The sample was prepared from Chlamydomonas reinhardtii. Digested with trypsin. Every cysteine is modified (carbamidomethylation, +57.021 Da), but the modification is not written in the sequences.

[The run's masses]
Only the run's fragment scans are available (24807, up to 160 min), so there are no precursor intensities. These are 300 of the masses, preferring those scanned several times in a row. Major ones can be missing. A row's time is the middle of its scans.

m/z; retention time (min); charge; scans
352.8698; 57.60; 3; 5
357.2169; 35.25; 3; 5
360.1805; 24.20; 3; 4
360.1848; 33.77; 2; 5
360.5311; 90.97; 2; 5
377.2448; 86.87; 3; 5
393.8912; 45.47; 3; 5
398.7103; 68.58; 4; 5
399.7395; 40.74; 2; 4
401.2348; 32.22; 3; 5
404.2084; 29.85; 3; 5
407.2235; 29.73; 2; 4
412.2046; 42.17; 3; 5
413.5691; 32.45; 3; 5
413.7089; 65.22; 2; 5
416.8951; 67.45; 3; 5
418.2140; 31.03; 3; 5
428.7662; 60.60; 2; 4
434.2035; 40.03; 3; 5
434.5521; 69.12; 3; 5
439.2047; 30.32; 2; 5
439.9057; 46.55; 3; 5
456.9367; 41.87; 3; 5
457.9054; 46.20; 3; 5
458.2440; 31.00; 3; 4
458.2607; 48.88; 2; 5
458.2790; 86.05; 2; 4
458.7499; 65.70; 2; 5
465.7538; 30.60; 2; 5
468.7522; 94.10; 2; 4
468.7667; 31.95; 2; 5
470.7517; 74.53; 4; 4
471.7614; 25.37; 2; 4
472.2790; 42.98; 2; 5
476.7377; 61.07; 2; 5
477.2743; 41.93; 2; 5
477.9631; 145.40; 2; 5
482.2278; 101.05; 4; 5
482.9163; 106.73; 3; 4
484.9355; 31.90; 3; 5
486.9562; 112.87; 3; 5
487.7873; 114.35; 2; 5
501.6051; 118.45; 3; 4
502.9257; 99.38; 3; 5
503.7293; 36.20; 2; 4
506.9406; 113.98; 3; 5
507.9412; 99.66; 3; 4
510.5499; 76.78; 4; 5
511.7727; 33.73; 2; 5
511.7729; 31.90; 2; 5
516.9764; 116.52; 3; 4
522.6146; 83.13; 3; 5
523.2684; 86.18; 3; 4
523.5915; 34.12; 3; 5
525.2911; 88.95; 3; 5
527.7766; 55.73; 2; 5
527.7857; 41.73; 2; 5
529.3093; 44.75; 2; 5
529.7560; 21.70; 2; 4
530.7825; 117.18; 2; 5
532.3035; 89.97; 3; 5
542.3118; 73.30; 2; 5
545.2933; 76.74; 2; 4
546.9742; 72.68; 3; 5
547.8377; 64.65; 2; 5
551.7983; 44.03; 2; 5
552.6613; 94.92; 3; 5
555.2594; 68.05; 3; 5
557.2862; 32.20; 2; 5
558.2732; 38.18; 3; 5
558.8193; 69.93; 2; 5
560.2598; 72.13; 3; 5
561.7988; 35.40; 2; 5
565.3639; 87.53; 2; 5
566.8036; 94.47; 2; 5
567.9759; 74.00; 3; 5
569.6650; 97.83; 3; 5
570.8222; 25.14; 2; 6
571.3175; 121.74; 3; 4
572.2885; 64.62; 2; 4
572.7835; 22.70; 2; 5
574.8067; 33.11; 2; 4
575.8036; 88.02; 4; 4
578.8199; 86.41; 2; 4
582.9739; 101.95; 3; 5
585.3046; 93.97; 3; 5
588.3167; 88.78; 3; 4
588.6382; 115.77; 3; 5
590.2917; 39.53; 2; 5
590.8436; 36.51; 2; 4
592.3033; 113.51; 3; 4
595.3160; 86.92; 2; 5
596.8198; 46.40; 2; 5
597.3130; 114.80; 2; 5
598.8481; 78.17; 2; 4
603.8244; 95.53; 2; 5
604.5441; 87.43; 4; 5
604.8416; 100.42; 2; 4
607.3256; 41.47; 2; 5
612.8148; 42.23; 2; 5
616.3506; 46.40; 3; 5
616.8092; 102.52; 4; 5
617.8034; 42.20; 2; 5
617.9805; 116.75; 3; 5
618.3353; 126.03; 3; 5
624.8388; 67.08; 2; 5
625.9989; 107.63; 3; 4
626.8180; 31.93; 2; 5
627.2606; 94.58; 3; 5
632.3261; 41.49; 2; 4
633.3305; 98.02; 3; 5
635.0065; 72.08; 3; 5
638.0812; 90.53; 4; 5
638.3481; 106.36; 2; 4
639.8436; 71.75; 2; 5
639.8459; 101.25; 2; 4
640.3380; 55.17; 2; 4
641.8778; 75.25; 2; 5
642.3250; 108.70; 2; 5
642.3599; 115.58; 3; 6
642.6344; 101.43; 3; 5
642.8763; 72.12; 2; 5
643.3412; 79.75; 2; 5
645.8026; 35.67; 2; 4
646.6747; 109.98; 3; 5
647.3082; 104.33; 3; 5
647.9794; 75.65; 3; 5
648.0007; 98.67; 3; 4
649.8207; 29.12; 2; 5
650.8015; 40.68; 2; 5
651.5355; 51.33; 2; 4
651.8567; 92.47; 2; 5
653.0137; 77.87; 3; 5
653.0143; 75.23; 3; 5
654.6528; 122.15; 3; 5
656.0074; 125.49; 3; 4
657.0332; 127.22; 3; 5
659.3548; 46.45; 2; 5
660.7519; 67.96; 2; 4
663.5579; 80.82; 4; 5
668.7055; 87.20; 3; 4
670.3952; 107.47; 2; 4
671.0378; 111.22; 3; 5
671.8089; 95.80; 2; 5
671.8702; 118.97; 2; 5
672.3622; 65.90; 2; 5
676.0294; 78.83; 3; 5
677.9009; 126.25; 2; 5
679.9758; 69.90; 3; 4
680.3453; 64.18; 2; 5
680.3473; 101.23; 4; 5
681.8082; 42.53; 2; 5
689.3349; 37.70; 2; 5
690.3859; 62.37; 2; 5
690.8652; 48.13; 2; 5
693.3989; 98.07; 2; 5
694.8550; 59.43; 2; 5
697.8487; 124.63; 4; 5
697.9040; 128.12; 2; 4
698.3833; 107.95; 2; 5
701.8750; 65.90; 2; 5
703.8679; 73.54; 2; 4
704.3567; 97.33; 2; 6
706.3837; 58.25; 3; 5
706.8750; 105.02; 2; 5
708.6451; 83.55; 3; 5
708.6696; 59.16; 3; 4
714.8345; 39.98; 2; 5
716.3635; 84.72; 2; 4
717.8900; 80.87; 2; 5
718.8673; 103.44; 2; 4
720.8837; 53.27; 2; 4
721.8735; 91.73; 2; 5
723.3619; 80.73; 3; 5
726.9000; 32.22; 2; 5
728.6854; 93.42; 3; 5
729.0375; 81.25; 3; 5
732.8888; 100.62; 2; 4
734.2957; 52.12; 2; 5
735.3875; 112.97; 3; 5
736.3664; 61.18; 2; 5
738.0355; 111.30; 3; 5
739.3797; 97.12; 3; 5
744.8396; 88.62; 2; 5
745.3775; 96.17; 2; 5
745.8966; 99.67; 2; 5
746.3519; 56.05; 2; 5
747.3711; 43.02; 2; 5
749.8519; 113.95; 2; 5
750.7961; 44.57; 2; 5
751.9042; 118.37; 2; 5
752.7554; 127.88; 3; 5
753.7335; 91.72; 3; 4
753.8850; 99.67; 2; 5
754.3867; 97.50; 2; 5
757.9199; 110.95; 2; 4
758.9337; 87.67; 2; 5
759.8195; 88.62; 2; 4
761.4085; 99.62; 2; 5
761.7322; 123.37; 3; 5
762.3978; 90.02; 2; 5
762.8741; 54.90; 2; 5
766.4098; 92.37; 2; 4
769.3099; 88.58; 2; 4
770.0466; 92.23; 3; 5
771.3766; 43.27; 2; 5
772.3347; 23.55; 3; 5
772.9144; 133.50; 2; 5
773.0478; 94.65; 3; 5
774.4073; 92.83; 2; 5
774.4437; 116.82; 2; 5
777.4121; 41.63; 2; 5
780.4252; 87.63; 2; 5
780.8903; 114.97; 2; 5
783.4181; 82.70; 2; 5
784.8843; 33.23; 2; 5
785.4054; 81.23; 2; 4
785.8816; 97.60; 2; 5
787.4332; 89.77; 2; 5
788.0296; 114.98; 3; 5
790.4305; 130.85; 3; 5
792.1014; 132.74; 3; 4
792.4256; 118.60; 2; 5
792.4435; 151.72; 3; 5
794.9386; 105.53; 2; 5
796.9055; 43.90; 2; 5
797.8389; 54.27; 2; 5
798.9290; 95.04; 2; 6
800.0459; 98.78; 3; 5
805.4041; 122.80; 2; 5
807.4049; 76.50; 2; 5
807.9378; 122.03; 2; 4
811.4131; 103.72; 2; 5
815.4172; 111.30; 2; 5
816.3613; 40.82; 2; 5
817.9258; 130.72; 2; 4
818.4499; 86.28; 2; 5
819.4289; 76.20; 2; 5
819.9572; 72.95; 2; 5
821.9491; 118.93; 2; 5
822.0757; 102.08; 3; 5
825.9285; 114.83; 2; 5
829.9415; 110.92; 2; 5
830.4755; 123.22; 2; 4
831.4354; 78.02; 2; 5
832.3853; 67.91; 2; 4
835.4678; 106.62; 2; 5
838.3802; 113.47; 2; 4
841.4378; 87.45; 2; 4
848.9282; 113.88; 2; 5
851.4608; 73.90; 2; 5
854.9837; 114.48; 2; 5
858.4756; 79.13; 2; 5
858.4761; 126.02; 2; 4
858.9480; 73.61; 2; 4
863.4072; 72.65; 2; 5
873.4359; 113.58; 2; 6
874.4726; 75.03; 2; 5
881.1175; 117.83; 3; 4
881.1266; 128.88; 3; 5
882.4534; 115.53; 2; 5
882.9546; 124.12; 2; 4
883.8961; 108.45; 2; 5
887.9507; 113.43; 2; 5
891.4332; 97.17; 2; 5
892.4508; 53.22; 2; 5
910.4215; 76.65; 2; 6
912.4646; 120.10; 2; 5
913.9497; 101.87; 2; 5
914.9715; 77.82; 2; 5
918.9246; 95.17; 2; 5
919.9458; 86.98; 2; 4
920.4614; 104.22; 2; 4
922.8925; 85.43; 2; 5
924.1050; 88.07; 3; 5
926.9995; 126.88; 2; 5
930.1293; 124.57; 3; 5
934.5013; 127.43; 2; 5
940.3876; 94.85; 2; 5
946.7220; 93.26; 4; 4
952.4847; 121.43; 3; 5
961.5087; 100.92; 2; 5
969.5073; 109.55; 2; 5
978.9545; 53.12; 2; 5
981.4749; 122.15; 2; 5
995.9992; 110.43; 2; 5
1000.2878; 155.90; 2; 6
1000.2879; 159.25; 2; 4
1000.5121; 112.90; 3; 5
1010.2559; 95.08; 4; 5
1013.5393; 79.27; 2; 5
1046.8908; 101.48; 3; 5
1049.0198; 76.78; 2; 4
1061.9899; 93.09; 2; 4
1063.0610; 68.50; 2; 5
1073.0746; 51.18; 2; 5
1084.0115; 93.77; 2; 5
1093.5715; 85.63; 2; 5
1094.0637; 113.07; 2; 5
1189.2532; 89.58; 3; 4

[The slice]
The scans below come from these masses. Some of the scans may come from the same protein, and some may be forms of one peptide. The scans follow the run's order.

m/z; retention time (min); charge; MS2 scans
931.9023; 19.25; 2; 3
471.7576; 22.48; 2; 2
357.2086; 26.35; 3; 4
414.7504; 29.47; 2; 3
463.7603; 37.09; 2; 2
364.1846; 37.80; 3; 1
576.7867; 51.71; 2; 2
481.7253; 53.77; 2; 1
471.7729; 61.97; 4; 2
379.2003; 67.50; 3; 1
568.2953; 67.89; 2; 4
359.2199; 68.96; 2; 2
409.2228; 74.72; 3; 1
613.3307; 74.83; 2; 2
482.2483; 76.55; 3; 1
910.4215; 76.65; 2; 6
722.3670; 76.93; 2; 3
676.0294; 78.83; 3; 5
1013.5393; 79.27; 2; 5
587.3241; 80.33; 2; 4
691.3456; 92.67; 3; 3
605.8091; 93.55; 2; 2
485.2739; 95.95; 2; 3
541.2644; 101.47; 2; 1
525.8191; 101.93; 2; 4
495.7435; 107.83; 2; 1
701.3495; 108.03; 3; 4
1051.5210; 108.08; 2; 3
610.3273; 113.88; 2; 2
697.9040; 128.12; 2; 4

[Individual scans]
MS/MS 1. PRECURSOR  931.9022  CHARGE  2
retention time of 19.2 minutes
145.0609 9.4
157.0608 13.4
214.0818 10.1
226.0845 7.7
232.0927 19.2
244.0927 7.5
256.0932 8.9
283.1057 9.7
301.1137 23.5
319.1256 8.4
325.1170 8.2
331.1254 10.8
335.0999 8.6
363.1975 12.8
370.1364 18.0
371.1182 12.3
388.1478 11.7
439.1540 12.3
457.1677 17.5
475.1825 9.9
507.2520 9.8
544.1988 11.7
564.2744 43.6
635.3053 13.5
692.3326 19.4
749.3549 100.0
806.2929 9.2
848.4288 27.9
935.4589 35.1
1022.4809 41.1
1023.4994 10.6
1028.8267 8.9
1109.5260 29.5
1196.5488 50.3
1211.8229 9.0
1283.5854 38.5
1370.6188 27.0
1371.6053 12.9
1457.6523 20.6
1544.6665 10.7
Peak assignments:
363.20,y3
507.25,y5
564.27,y6
635.31,y7
692.33,y8
749.35,y9
848.43,y10
935.46,y11
1022.48,y12
1109.53,y13
1196.55,y14
1283.59,y15
1370.62,y16
1457.65,y17
1544.67,y18
145.06,b2
232.09,b3
319.13,b4
214.08,b3-H2O
301.11,b4-H2O
388.15,b5-H2O
475.18,b6-H2O
Potential peptides: {"SGSSSSSSSSSSVGGAGGSSTR": 0.99}

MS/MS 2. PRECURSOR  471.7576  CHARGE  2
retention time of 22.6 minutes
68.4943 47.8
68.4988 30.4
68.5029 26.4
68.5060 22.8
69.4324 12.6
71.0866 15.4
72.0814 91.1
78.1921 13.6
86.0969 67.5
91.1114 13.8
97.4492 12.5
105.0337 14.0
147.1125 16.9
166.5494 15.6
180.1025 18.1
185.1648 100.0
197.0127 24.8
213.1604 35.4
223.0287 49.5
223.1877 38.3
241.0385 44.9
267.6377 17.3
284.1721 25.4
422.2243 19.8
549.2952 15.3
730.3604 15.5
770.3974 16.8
Peak assignments:
147.11,y1
284.17,y2
730.36,y6
422.22,y7++
213.16,b2
185.16,a2
72.08,imm(V)
86.10,imm(L/I)
Potential peptides: {"VLM(+15.99)EAVHK": 0.95}

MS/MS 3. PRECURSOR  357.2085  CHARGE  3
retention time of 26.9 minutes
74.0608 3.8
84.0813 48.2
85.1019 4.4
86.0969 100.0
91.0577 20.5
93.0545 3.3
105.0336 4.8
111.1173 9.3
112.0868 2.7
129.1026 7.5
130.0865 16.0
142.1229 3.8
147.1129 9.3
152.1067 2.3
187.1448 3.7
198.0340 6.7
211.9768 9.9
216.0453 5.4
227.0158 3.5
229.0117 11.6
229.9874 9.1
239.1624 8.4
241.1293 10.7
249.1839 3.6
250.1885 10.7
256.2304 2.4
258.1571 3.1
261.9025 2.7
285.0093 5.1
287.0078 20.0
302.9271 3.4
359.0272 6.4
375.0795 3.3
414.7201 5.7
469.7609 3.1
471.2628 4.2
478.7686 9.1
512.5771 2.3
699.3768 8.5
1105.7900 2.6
Peak assignments: no assignments
Potential peptides: unknown

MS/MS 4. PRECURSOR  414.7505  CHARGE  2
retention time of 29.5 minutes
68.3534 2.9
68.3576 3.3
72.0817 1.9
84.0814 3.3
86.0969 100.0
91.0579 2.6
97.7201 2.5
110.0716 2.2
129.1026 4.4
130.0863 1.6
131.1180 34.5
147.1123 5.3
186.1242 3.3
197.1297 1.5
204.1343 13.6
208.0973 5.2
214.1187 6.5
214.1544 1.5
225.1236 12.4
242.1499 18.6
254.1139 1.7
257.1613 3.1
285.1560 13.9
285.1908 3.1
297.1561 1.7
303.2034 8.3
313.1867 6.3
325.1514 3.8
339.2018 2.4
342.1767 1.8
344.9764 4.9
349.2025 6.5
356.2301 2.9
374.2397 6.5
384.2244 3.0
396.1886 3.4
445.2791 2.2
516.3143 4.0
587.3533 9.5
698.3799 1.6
Peak assignments:
147.11,y1
204.13,y2
303.20,y3
374.24,y4
445.28,y5
516.31,y6
587.35,y7
242.15,b2
313.19,b3
384.22,b4
129.10,y1-H2O
130.09,y1-NH3
186.12,y2-H2O
356.23,y4-H2O
698.38,y8-NH3
225.12,b2-NH3
214.15,a2
285.19,a3
214.12,internal AAA
285.16,internal AAAA
342.18,internal QAAA
72.08,imm(V)
84.08,imm(K-NH3)
86.10,imm(L/I)
Potential peptides: {"LQAAAAVGK": 0.99}

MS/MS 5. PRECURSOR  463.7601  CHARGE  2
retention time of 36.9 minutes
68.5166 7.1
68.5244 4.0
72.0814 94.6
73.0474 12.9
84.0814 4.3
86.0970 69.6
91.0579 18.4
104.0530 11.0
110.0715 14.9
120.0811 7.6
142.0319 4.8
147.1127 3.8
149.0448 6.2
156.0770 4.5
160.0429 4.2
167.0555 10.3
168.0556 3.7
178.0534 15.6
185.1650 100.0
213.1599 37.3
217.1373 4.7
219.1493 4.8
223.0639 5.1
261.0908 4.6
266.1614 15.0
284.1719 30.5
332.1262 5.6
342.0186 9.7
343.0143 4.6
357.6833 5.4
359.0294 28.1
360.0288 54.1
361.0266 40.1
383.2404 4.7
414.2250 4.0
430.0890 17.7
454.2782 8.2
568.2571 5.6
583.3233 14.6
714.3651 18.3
Relative to scan 2, this peptide measures about 16.00 Da lighter. Shared peaks include that scan's b2, y1 and y2. Moved by the same mass, divided by the ion's charge: that scan's y6 to 714.37, y7++ to 414.23.
Peak assignments:
147.11,y1
284.17,y2
383.24,y3
454.28,y4
583.32,y5
714.37,y6
357.68,y6++
414.23,y7++
213.16,b2
266.16,y2-H2O
185.17,a2
261.09,internal ME
332.13,internal MEA
72.08,imm(V)
84.08,imm(K-NH3)
86.10,imm(L/I)
104.05,imm(M)
110.07,imm(H)
Potential peptides: {"VLMEAVHK": 0.99}

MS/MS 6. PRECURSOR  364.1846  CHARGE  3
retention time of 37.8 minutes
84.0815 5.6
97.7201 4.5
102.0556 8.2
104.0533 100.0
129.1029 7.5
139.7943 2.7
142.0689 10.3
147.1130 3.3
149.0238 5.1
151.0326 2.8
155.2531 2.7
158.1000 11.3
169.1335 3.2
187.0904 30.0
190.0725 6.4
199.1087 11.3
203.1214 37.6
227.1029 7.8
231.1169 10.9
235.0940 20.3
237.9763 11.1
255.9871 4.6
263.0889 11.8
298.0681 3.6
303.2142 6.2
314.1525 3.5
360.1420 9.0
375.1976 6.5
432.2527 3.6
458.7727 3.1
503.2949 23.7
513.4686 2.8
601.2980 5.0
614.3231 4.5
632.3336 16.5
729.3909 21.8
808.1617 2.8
Peak assignments:
147.11,y1
303.21,y2
432.25,y3
503.29,y4
632.33,y5
729.39,y6
263.09,b2
129.10,y1-H2O
614.32,y5-H2O
235.09,a2
199.11,internal PE-CO
203.12,internal MV-CO
227.10,internal PE
231.12,internal MV
84.08,imm(K-NH3)
102.06,imm(E)
104.05,imm(M)
Potential peptides: {"MMVPEAERK": 0.99}

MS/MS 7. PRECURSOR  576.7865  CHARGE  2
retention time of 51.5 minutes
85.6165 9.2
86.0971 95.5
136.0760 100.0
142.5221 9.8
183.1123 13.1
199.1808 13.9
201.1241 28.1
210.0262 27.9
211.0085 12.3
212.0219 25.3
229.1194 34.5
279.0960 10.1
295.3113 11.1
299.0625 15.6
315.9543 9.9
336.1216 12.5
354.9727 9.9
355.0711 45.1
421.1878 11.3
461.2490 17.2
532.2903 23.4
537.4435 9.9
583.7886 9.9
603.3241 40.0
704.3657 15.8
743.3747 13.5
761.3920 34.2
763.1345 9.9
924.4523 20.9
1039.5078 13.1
Peak assignments:
461.25,y4
532.29,y5
603.32,y6
704.37,y7
761.39,y8
924.45,y9
229.12,b2
743.37,y8-H2O
201.12,a2
336.12,internal DYG
86.10,imm(L/I)
136.08,imm(Y)
Potential peptides: {"LDYGTAAANTR": 0.99}

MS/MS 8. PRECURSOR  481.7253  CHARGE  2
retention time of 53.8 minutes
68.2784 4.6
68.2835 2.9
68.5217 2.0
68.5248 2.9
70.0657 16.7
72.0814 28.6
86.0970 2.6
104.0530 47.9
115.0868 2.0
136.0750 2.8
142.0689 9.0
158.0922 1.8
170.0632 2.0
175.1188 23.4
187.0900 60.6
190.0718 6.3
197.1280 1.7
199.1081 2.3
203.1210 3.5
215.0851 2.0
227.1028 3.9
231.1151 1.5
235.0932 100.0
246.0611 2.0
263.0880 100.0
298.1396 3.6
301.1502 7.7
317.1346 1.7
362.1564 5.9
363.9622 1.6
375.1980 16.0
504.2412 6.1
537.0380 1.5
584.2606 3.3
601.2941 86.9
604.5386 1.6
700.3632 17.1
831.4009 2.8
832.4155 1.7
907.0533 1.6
Against scan 6, the neutral mass is about 128.10 Da lighter. The peaks in common include that scan's b2. Moved by the same mass: that scan's y2 to 175.12 (y1 here), y4 to 375.20 (y3 here), y5 to 504.24 (y4 here), y6 to 601.29 (y5 here).
Peak assignments:
175.12,y1
375.20,y3
504.24,y4
601.29,y5
301.15,y5++
700.36,y6
831.40,y7
263.09,b2
362.16,b3
158.09,y1-NH3
235.09,a2
197.13,internal VP
199.11,internal PE-CO
203.12,internal MV-CO
227.10,internal PE
231.12,internal MV
298.14,internal PEA
70.07,imm(P)
72.08,imm(V)
104.05,imm(M)
Potential peptides: {"MMVPEAER": 0.99}

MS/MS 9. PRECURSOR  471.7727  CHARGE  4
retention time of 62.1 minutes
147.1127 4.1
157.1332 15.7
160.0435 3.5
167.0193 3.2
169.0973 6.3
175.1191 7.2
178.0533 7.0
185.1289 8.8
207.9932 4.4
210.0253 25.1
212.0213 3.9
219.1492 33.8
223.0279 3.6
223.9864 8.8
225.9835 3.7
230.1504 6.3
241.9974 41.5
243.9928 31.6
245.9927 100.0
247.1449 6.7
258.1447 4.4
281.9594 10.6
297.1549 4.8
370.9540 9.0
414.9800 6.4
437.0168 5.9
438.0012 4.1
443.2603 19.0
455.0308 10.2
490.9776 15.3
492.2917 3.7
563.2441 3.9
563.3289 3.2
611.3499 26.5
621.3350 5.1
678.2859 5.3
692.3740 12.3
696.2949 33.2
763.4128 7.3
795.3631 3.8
Peak assignments:
147.11,y1
443.26,y4
611.35,y6
185.13,b2
563.33,b6
258.14,y2-NH3
157.13,a2
Potential peptides: {"LAAGLHLEAPATKPAPAQK": 0.90}

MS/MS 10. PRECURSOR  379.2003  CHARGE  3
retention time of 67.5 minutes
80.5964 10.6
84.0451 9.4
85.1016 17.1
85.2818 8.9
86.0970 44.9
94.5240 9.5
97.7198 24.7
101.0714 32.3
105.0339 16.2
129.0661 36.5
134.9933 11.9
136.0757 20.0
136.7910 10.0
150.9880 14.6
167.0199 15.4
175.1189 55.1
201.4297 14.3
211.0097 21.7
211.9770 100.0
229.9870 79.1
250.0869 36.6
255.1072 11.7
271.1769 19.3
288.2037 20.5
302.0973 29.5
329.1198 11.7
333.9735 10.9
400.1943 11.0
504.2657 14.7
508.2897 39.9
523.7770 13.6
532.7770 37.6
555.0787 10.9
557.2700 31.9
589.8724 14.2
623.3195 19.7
Peak assignments:
175.12,y1
288.20,y2
508.29,y4
623.32,y5
504.27,y8++
532.78,y9++
129.07,b2
400.19,b4
271.18,y2-NH3
523.78,y9-H2O++
101.07,a2
86.10,imm(L/I)
136.08,imm(Y)
Potential peptides: {"AGDRLDGYLR": 0.99}

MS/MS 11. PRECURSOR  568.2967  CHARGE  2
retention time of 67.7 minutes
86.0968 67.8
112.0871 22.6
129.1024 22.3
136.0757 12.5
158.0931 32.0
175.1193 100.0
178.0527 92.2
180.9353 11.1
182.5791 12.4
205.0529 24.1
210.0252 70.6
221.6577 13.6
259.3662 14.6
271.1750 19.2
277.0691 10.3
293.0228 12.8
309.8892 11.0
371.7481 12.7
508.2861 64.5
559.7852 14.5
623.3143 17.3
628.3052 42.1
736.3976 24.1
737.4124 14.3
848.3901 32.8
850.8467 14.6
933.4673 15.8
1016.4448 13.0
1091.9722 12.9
Same neutral mass as scan 10, in a different charge state and at about the same time. The peaks in common include that scan's y1, y4 and y5.
Peak assignments:
175.12,y1
508.29,y4
623.31,y5
736.40,y6
628.31,b6
848.39,b8
158.09,y1-NH3
271.18,y2-NH3
559.79,precursor-NH3++
86.10,imm(L/I)
112.09,imm(R-NH3)
136.08,imm(Y)
Potential peptides: {"AGDRLDGYLR": 0.99}

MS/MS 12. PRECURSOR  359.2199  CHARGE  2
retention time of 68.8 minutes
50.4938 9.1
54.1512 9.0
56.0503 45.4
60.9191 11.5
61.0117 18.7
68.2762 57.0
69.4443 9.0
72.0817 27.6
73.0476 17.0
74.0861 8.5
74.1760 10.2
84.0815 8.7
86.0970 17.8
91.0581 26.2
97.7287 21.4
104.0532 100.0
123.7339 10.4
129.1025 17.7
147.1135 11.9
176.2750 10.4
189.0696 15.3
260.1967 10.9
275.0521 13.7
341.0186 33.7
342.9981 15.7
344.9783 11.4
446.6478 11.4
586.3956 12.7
Peak assignments:
147.11,y1
260.20,y2
586.40,y6
189.07,b2
129.10,y1-H2O
72.08,imm(V)
84.08,imm(K-NH3)
86.10,imm(L/I)
104.05,imm(M)
Potential peptides: {"MGVLGIK": 0.95}

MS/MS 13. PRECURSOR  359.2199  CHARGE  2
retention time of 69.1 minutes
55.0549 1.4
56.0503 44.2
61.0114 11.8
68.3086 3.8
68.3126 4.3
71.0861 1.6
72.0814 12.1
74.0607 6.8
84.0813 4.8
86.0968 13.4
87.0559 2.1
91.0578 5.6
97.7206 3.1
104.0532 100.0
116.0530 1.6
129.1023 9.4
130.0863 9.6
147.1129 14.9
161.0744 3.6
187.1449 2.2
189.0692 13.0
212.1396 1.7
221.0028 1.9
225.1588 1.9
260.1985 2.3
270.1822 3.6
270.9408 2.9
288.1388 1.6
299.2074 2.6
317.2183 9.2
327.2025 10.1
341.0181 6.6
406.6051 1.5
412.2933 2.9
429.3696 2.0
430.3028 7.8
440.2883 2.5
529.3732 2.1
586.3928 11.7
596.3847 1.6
The same precursor as scan 12 and at about the same time. The peaks in common include scan 12's b2, y1, y2 and y6.
Peak assignments:
147.11,y1
260.20,y2
317.22,y3
430.30,y4
529.37,y5
586.39,y6
189.07,b2
288.14,b3
129.10,y1-H2O
130.09,y1-NH3
299.21,y3-H2O
412.29,y4-H2O
161.07,a2
270.18,internal GVL
327.20,internal GVLG
72.08,imm(V)
84.08,imm(K-NH3)
86.10,imm(L/I)
104.05,imm(M)
Potential peptides: {"MGVLGIK": 0.99}

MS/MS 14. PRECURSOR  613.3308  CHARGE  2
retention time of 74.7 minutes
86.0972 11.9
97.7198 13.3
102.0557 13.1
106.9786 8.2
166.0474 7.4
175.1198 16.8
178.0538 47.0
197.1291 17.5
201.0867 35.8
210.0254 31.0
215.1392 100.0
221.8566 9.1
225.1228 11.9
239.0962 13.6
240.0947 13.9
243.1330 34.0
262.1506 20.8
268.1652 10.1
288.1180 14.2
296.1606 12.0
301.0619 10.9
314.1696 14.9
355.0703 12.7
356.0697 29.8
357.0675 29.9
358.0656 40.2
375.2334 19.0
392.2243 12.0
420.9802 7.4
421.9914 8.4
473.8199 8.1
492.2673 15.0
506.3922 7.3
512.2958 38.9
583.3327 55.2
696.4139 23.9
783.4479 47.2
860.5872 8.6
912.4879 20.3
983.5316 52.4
Peak assignments:
175.12,y1
262.15,y2
375.23,y3
512.30,y4
583.33,y5
696.41,y6
783.45,y7
392.22,y7++
912.49,y8
983.53,y9
492.27,y9++
243.13,b2
314.17,b3
225.12,b2-H2O
296.16,b3-H2O
102.06,a1
215.14,a2
201.09,internal AE
288.12,internal AES
86.10,imm(L/I)
Potential peptides: {"ELAESLAHLSR": 0.99}

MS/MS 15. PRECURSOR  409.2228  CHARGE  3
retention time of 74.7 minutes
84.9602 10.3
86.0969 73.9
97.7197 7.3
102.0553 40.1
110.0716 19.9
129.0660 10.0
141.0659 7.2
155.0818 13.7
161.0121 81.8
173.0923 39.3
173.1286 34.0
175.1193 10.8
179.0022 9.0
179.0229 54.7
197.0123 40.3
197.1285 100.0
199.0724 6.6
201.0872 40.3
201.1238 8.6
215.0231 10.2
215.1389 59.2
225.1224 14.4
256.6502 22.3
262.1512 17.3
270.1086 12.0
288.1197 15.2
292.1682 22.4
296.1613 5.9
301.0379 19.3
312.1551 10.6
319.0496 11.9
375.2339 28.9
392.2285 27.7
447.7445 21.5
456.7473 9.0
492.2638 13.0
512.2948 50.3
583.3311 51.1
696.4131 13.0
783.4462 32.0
The same neutral mass as scan 14, in a different charge state and at about the same time. Recurring here: that scan's y2, y3, y4, y5, y6, y7, y7++ and y9++.
Peak assignments:
175.12,y1
262.15,y2
375.23,y3
512.29,y4
256.65,y4++
583.33,y5
292.17,y5++
696.41,y6
783.45,y7
392.23,y7++
456.75,y8++
492.26,y9++
447.74,y8-H2O++
225.12,b2-H2O
296.16,b3-H2O
102.06,a1
215.14,a2
173.09,internal AE-CO
173.13,internal SL-CO
201.09,internal AE
201.12,internal SL
270.11,internal AES-H2O
288.12,internal AES
86.10,imm(L/I)
110.07,imm(H)
Potential peptides: {"ELAESLAHLSR": 0.99}

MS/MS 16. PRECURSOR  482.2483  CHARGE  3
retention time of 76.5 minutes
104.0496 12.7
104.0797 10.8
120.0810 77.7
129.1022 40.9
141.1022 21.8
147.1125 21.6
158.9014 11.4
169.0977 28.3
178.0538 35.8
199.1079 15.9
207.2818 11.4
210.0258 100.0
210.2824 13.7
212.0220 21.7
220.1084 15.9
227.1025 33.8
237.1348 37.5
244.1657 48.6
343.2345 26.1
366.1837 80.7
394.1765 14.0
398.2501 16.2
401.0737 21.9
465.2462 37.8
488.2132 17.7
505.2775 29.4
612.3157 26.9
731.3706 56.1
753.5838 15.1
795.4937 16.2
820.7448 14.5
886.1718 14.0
Peak assignments:
147.11,y1
244.17,y2
505.28,y4
731.37,y6
237.13,b2
465.25,b4
612.32,b5
129.10,y1-H2O
199.11,internal TP
227.10,internal PE
488.21,internal PEFN
120.08,imm(F)
Potential peptides: {"VHEVFTPEFNPK picked at isotope +1": 0.99}

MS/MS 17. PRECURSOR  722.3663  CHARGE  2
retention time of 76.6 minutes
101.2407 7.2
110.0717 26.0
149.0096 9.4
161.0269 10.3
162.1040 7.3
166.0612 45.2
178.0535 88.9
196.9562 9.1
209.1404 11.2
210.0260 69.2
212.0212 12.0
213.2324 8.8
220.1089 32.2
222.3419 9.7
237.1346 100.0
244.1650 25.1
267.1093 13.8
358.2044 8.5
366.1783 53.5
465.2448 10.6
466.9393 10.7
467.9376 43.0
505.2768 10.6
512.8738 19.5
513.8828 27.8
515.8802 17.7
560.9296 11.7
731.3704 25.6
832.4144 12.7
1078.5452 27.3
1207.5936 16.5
Peak assignments:
244.17,y2
358.20,y3
505.28,y4
731.37,y6
832.41,y7
1078.55,y9
1207.59,y10
237.13,b2
366.18,b3
465.24,b4
209.14,a2
267.11,internal HE
110.07,imm(H)
Potential peptides: {"VHEVFTPEFNPK": 0.99}

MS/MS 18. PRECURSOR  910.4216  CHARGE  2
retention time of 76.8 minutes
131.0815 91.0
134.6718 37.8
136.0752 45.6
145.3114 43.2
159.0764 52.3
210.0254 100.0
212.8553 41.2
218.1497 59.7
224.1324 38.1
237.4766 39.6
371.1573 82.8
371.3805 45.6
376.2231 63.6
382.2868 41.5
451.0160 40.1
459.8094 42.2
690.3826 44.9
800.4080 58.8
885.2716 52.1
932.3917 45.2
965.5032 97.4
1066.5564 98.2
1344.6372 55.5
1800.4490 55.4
Peak assignments:
218.15,y2
376.22,y4
690.38,y7
965.50,y9
1066.56,y10
1344.64,y12
371.16,b4-H2O
136.08,imm(Y)
Potential peptides: {"ETGTSDYTFQTNVSAAK": 0.90}

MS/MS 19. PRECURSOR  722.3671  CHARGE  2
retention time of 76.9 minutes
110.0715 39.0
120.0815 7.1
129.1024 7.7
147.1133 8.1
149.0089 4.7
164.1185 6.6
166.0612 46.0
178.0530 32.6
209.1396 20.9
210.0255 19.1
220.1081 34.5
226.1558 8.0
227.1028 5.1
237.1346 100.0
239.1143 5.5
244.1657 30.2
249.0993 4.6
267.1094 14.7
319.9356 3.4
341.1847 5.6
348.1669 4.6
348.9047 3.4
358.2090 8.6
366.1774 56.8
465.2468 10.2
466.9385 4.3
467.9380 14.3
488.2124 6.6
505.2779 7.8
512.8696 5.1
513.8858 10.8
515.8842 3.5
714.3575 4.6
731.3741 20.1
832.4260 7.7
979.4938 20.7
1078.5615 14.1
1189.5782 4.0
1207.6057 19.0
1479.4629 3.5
The same precursor as scan 17 and at about the same time. The peaks in common include that scan's b4, y2, y3, y4, y6, y7, y9 and y10.
Peak assignments:
147.11,y1
244.17,y2
358.21,y3
505.28,y4
731.37,y6
832.43,y7
979.49,y8
1078.56,y9
1207.61,y10
237.13,b2
366.18,b3
465.25,b4
129.10,y1-H2O
226.16,y2-H2O
341.18,y3-NH3
1189.58,y10-H2O
348.17,b3-H2O
209.14,a2
227.10,internal PE
239.11,internal HE-CO
249.10,internal HE-H2O
267.11,internal HE
488.21,internal PEFN
110.07,imm(H)
120.08,imm(F)
Potential peptides: {"VHEVFTPEFNPK": 0.99}

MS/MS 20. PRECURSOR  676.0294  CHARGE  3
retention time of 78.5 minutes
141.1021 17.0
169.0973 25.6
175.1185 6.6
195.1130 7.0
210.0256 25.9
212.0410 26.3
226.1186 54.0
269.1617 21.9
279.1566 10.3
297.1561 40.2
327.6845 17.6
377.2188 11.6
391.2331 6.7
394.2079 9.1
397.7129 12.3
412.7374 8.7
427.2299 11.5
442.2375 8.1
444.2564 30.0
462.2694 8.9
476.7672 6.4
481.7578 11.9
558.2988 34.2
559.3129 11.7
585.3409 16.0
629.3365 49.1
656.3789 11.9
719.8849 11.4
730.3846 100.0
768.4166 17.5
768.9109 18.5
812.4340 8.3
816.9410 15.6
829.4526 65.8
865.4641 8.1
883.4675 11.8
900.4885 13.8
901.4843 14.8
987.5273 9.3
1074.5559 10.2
Peak assignments:
175.12,y1
444.26,y4
558.30,y5
629.34,y6
730.38,y7
829.45,y8
900.49,y9
987.53,y10
1074.56,y11
719.88,y15++
768.42,y16++
816.94,y17++
865.46,y18++
226.12,b3
297.16,b4
394.21,b5
427.23,y4-NH3
812.43,y8-NH3
883.47,y9-NH3
442.24,y9-NH3++
269.16,a4
141.10,internal AP-CO
169.10,internal AP
195.11,internal PP
391.23,internal PPPV
462.27,internal PPPVA
585.34,internal PPPPPV
901.48,y9 isotope
Potential peptides: {"GAPAPPPPPVASSAVTANPATR": 0.99}

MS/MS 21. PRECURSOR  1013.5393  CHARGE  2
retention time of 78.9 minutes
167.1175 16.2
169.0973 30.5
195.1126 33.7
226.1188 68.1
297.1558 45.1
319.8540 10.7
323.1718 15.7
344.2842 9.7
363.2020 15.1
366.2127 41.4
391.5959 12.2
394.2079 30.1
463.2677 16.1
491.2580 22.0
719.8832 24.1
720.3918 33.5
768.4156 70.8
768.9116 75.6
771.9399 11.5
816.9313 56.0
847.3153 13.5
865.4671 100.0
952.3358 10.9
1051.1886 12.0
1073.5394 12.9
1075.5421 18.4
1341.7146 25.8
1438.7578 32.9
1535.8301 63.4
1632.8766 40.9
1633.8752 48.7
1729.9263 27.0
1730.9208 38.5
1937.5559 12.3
Same neutral mass as scan 20, in a different charge state and at about the same time. Recurring here: that scan's b3, b4, b5, y15++, y16++, y17++ and y18++.
Peak assignments:
1341.71,y14
1438.76,y15
719.88,y15++
1535.83,y16
768.42,y16++
1632.88,y17
816.93,y17++
1729.93,y18
865.47,y18++
226.12,b3
297.16,b4
394.21,b5
491.26,b6
366.21,a5
463.27,a6
167.12,internal PP-CO
169.10,internal AP
195.11,internal PP
363.20,internal PAPP
768.91,y16++ isotope
1633.88,y17 isotope
1730.92,y18 isotope
Potential peptides: {"GAPAPPPPPVASSAVTANPATR": 0.90}

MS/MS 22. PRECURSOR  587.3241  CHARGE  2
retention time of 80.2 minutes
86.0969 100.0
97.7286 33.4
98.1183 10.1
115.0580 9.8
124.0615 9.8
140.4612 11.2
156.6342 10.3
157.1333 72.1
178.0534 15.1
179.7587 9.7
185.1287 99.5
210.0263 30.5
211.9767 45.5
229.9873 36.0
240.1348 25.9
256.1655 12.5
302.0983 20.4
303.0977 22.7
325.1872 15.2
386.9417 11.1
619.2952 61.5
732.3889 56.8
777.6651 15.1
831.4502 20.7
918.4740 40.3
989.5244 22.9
Peak assignments:
619.30,y5
732.39,y6
831.45,y7
918.47,y8
989.52,y9
185.13,b2
256.17,b3
325.19,b4-H2O
157.13,a2
86.10,imm(L/I)
Potential peptides: {"LAASVLNCGLR": 0.99}

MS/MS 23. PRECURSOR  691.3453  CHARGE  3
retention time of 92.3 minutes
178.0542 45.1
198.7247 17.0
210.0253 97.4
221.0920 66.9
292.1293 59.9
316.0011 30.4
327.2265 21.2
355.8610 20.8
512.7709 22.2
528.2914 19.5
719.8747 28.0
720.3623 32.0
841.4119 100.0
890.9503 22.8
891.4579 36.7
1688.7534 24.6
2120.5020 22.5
Peak assignments:
528.29,y5
841.41,y8
719.87,y13++
890.95,y16++
221.09,b2
292.13,b3
891.46,y16++ isotope
Potential peptides: {"YGAVGWWSRPAGQQPAANR": 0.90}

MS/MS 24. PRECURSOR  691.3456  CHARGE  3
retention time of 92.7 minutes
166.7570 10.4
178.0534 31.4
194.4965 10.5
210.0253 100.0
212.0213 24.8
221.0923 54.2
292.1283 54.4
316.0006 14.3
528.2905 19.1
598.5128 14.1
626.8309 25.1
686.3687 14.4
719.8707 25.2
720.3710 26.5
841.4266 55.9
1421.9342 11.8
The same precursor as scan 23 and at about the same time. Shared peaks include that scan's b2, b3, y5, y8 and y13++.
Peak assignments:
528.29,y5
841.43,y8
626.83,y12++
719.87,y13++
221.09,b2
292.13,b3
720.37,y13++ isotope
Potential peptides: {"YGAVGWWSRPAGQQPAANR": 0.90}

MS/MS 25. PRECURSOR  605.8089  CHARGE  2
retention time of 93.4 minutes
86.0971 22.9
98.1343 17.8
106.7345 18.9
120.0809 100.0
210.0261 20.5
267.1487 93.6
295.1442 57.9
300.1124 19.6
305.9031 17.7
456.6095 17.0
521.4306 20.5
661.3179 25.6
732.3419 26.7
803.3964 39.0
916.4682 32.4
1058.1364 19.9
Peak assignments:
661.32,y7
732.34,y8
803.40,y9
916.47,y10
295.14,b2
267.15,a2
86.10,imm(L/I)
120.08,imm(F)
Potential peptides: {"FFLAAAEADAGK": 0.90}

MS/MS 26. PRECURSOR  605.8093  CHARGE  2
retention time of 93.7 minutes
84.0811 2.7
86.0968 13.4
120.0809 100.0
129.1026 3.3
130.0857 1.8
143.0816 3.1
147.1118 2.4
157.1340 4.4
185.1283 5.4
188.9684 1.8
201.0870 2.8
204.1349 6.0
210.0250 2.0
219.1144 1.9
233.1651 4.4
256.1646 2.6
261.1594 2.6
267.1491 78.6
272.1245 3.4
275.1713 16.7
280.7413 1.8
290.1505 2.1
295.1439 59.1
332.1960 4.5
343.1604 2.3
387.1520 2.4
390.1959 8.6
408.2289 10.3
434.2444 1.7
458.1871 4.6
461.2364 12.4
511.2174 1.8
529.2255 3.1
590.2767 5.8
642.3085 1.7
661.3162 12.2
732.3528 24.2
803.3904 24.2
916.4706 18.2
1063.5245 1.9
The same precursor as scan 25 and at about the same time. Shared peaks include that scan's b2, y7, y8, y9 and y10.
Peak assignments:
147.11,y1
204.13,y2
275.17,y3
390.20,y4
461.24,y5
590.28,y6
661.32,y7
732.35,y8
803.39,y9
916.47,y10
295.14,b2
408.23,b3
129.10,y1-H2O
130.09,y1-NH3
267.15,a2
143.08,internal AA
157.13,internal LA-CO
185.13,internal LA
201.09,internal AE
233.17,internal FL-CO
256.16,internal LAA
261.16,internal FL
272.12,internal AAE
332.20,internal FLA
343.16,internal AAAE
387.15,internal AEAD
84.08,imm(K-NH3)
86.10,imm(L/I)
120.08,imm(F)
Potential peptides: {"FFLAAAEADAGK": 0.99}

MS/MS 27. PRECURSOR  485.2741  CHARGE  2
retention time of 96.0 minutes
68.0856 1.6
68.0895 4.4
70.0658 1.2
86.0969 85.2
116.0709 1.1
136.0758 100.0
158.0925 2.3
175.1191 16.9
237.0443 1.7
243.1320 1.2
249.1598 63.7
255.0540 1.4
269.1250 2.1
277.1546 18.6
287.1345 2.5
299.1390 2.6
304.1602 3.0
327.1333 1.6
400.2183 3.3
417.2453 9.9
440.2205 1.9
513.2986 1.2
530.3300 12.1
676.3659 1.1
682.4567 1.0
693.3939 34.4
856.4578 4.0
Peak assignments:
175.12,y1
304.16,y2
417.25,y3
530.33,y4
693.39,y5
856.46,y6
277.15,b2
440.22,b3
158.09,y1-NH3
287.13,y2-NH3
400.22,y3-NH3
513.30,y4-NH3
676.37,y5-NH3
249.16,a2
243.13,internal LE
299.14,internal YY-CO
327.13,internal YY
86.10,imm(L/I)
136.08,imm(Y)
Potential peptides: {"LYYLLER": 0.99}

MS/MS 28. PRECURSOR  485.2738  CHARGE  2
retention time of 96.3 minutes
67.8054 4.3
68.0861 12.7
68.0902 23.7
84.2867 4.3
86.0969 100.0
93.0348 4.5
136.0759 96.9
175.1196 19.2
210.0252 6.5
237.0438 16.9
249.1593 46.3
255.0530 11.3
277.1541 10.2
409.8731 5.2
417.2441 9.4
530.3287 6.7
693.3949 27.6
Same precursor as scan 27 and at about the same time. Shared peaks include that scan's b2, y1, y3, y4 and y5.
Peak assignments:
175.12,y1
417.24,y3
530.33,y4
693.39,y5
277.15,b2
249.16,a2
86.10,imm(L/I)
136.08,imm(Y)
Potential peptides: {"LYYLLER": 0.95}

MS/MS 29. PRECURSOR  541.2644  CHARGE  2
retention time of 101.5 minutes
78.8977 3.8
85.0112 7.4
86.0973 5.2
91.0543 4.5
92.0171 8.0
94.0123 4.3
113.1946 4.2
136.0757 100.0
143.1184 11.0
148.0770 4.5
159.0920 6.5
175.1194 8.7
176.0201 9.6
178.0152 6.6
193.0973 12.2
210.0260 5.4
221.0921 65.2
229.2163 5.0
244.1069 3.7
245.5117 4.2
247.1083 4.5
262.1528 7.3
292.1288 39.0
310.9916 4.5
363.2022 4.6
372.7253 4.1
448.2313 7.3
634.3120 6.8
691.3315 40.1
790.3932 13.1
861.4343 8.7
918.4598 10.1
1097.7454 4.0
Peak assignments:
175.12,y1
262.15,y2
448.23,y3
634.31,y4
691.33,y5
790.39,y6
861.43,y7
918.46,y8
221.09,b2
292.13,b3
193.10,a2
244.11,internal GW
136.08,imm(Y)
159.09,imm(W)
Potential peptides: {"YGAVGWWSR": 0.99}

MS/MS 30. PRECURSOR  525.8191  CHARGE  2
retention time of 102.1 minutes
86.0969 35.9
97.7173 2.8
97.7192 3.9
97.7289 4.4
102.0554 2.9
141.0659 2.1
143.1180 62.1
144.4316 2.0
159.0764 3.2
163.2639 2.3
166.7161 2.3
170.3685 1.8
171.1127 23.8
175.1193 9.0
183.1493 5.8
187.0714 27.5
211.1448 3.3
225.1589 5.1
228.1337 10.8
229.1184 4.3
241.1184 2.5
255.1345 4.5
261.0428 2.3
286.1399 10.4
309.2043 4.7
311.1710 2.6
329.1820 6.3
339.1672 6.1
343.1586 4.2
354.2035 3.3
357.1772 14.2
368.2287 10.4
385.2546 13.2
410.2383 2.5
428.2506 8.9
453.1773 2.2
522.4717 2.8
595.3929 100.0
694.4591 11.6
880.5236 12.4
Peak assignments:
175.12,y1
385.25,y3
595.39,y5
694.46,y6
880.52,y8
171.11,b2
228.13,b3
357.18,b4
368.23,y3-NH3
339.17,b4-H2O
143.12,a2
329.18,a4
159.08,internal GE-CO
183.15,internal PL-CO
187.07,internal GE
211.14,internal PL
229.12,internal EV
286.14,internal GEV
86.10,imm(L/I)
102.06,imm(E)
Potential peptides: {"GLGEVPLPLR": 0.99}

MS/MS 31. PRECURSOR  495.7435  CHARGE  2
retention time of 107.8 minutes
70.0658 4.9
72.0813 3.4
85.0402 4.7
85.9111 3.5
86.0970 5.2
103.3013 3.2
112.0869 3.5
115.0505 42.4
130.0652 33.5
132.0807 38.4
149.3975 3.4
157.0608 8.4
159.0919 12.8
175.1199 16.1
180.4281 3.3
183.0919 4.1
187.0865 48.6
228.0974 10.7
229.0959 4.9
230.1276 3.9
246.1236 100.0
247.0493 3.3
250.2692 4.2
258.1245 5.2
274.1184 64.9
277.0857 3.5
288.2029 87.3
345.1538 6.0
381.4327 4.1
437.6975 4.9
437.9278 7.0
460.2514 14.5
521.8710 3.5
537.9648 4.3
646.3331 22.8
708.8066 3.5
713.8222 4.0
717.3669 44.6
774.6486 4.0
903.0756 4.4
Peak assignments:
175.12,y1
288.20,y2
460.25,y4
646.33,y5
717.37,y6
274.12,b2
345.15,b3
246.12,a2
230.13,internal WA-CO
258.12,internal WA
86.10,imm(L/I)
112.09,imm(R-NH3)
159.09,imm(W)
Potential peptides: {"SWAWGDLR": 0.98}

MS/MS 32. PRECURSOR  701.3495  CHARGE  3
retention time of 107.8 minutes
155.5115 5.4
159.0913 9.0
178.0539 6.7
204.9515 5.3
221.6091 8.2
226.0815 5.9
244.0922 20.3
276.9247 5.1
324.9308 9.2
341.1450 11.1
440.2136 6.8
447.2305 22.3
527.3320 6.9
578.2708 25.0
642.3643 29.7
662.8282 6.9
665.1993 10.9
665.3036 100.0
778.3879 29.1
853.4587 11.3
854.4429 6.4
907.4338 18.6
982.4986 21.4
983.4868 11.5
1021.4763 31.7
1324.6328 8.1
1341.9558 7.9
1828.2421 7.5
Peak assignments:
447.23,y4
578.27,y5
665.30,y6
778.39,y7
907.43,y8
1021.48,y9
527.33,b4
642.36,b5
853.46,b7
982.50,b8
1324.63,b11
662.83,b11++
226.08,internal NE-H2O
244.09,internal NE
341.15,internal PNE
440.21,internal LDPN
159.09,imm(W)
Potential peptides: {"KVWLDPNEVNEISMANSR": 0.99}

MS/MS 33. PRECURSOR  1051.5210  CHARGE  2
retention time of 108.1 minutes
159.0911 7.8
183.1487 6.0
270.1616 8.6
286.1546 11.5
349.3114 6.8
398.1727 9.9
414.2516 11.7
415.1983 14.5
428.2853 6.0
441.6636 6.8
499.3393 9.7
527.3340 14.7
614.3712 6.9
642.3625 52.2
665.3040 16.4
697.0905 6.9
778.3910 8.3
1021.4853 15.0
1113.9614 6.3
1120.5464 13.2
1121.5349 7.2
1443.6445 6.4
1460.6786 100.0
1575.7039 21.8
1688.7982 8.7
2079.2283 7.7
Same neutral mass as scan 32, in a different charge state and at about the same time. Shared peaks include that scan's b4, b5, y6, y7 and y9.
Peak assignments:
665.30,y6
778.39,y7
1021.49,y9
1120.55,y10
1460.68,y13
1575.70,y14
1688.80,y15
414.25,b3
527.33,b4
642.36,b5
1443.64,y13-NH3
499.34,a4
614.37,a5
286.15,internal VW
415.20,internal WLD
159.09,imm(W)
Potential peptides: {"KVWLDPNEVNEISMANSR": 0.90}

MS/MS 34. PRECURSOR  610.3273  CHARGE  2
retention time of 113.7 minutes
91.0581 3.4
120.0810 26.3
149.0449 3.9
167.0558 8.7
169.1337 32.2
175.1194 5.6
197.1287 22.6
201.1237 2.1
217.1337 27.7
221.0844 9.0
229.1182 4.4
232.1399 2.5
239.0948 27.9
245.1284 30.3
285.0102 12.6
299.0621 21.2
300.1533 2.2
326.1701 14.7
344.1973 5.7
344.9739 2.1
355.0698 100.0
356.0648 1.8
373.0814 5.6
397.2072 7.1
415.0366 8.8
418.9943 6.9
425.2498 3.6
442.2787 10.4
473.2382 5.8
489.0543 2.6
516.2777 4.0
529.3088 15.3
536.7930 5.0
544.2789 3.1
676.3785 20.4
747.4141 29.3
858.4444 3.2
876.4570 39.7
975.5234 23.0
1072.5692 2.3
Peak assignments:
175.12,y1
232.14,y2
442.28,y4
529.31,y5
676.38,y6
747.41,y7
876.46,y8
975.52,y9
1072.57,y10
536.79,y10++
245.13,b2
344.20,b3
473.24,b4
544.28,b5
425.25,y4-NH3
858.44,y8-H2O
217.13,a2
516.28,a5
169.13,internal PV-CO
197.13,internal PV
201.12,internal VE-CO
229.12,internal VE
300.15,internal VEA
326.17,internal PVE
397.21,internal PVEA
120.08,imm(F)
Potential peptides: {"FPVEAFSPLGR": 0.99}

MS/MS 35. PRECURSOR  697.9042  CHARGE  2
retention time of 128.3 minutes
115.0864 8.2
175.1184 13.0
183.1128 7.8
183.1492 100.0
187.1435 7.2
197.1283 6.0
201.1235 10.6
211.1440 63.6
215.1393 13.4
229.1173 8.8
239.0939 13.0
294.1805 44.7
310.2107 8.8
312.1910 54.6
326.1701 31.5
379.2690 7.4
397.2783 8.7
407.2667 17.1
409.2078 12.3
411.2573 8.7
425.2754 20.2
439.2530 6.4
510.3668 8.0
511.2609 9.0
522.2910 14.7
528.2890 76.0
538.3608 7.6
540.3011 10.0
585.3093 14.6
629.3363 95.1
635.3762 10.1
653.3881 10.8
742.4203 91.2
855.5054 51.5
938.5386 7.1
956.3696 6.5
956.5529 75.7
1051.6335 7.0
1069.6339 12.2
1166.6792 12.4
Peak assignments:
175.12,y1
528.29,y4
629.34,y5
742.42,y6
855.51,y7
956.55,y8
1069.63,y9
1166.68,y10
229.12,b2
326.17,b3
439.25,b4
540.30,b5
653.39,b6
511.26,y4-NH3
938.54,y8-H2O
1051.63,y9-H2O
522.29,b5-H2O
635.38,b6-H2O
201.12,a2
411.26,a4
183.15,internal PL-CO
187.14,internal LT-CO
197.13,internal LT-H2O
211.14,internal PL
215.14,internal LT
294.18,internal PLT-H2O
312.19,internal PLT
425.28,internal PLTL
538.36,internal PLTLL
Potential peptides: {"LDPLTLLTPQQR": 0.99}

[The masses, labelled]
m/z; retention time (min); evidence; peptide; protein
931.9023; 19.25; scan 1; SGSSSSSSSSSSVGGAGGSSTR; Small ribosomal subunit protein uS3 C-terminal domain-containing protein (A0A2K3D7R0)
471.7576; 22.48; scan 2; VLM(+15.99)EAVHK; Ribosomal protein L19 (A8IA18)
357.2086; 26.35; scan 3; not assigned; -
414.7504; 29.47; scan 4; LQAAAAVGK; Small ribosomal subunit protein uS3 C-terminal domain-containing protein (A0A2K3D7R0)
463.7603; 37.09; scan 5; VLMEAVHK; Ribosomal protein L19 (A8IA18)
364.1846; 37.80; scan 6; MMVPEAERK; Uncharacterized protein (A8I7A8)
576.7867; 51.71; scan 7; LDYGTAAANTR; Small ribosomal subunit protein uS3 C-terminal domain-containing protein (A0A2K3D7R0)
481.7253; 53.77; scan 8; MMVPEAER; Uncharacterized protein (A8I7A8)
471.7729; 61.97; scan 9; LAAGLHLEAPATKPAPAQK; Ribosomal protein L19 (A8IA18)
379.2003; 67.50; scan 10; AGDRLDGYLR; Small ribosomal subunit protein uS3 C-terminal domain-containing protein (A0A2K3D7R0)
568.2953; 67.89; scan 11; AGDRLDGYLR; Small ribosomal subunit protein uS3 C-terminal domain-containing protein (A0A2K3D7R0)
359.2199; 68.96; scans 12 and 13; MGVLGIK; Small ribosomal subunit protein uS3 C-terminal domain-containing protein (A0A2K3D7R0)
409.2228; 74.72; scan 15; ELAESLAHLSR; Small ribosomal subunit protein uS3 C-terminal domain-containing protein (A0A2K3D7R0)
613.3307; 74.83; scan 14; ELAESLAHLSR; Small ribosomal subunit protein uS3 C-terminal domain-containing protein (A0A2K3D7R0)
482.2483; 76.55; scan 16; VHEVFTPEFNPK picked at isotope +1; Small ribosomal subunit protein uS3 C-terminal domain-containing protein (A0A2K3D7R0)
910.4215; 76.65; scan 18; ETGTSDYTFQTNVSAAK; Uncharacterized protein (A8I7A8)
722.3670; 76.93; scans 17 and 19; VHEVFTPEFNPK; Small ribosomal subunit protein uS3 C-terminal domain-containing protein (A0A2K3D7R0)
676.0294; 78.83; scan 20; GAPAPPPPPVASSAVTANPATR; Small ribosomal subunit protein uS3 C-terminal domain-containing protein (A0A2K3D7R0)
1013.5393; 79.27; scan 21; GAPAPPPPPVASSAVTANPATR; Small ribosomal subunit protein uS3 C-terminal domain-containing protein (A0A2K3D7R0)
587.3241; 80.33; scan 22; LAASVLNCGLR; Ribosomal protein L19 (A8IA18)
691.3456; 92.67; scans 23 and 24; YGAVGWWSRPAGQQPAANR; Small ribosomal subunit protein uS3 C-terminal domain-containing protein (A0A2K3D7R0)
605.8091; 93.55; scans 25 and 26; FFLAAAEADAGK; Small ribosomal subunit protein uS3 C-terminal domain-containing protein (A0A2K3D7R0)
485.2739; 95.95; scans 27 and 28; LYYLLER; Uncharacterized protein (A8I7A8)
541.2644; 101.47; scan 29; YGAVGWWSR; Small ribosomal subunit protein uS3 C-terminal domain-containing protein (A0A2K3D7R0)
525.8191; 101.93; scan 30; GLGEVPLPLR; Small ribosomal subunit protein uS3 C-terminal domain-containing protein (A0A2K3D7R0)
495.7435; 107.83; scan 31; SWAWGDLR; Small ribosomal subunit protein uS3 C-terminal domain-containing protein (A0A2K3D7R0)
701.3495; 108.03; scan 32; KVWLDPNEVNEISMANSR; Ribosomal protein L19 (A8IA18)
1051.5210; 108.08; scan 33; KVWLDPNEVNEISMANSR; Ribosomal protein L19 (A8IA18)
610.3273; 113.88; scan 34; FPVEAFSPLGR; Small ribosomal subunit protein uS3 C-terminal domain-containing protein (A0A2K3D7R0)
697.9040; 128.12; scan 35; LDPLTLLTPQQR; Small ribosomal subunit protein uS3 C-terminal domain-containing protein (A0A2K3D7R0)

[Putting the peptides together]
- Scans 1, 4, 7, 10, 11, 12, 13, 14, 15, 16, 17, 19, 20, 21, 23, 24, 25, 26, 29, 30, 31, 34 and 35: 15 peptides of Small ribosomal subunit protein uS3 C-terminal domain-containing protein (CHLRE_11g467702v5, A0A2K3D7R0). These scans cover residues 24-45, 58-80, 117-126, 184-195, 219-226, 234-251, 299-361, 452-462 and 472-480 of its 490 residues.
- Scans 2, 5, 9, 22, 32 and 33: 4 peptides of Ribosomal protein L19 (CHLRE_02g075700v5, A8IA18). These scans cover residues 10-38, 137-144 and 181-199 of its 200 residues.
- Scans 6, 8, 18, 27 and 28: 4 peptides of Uncharacterized protein (CHLRE_07g322500v5, A8I7A8). These scans cover residues 222-230 and 289-312 of its 312 residues.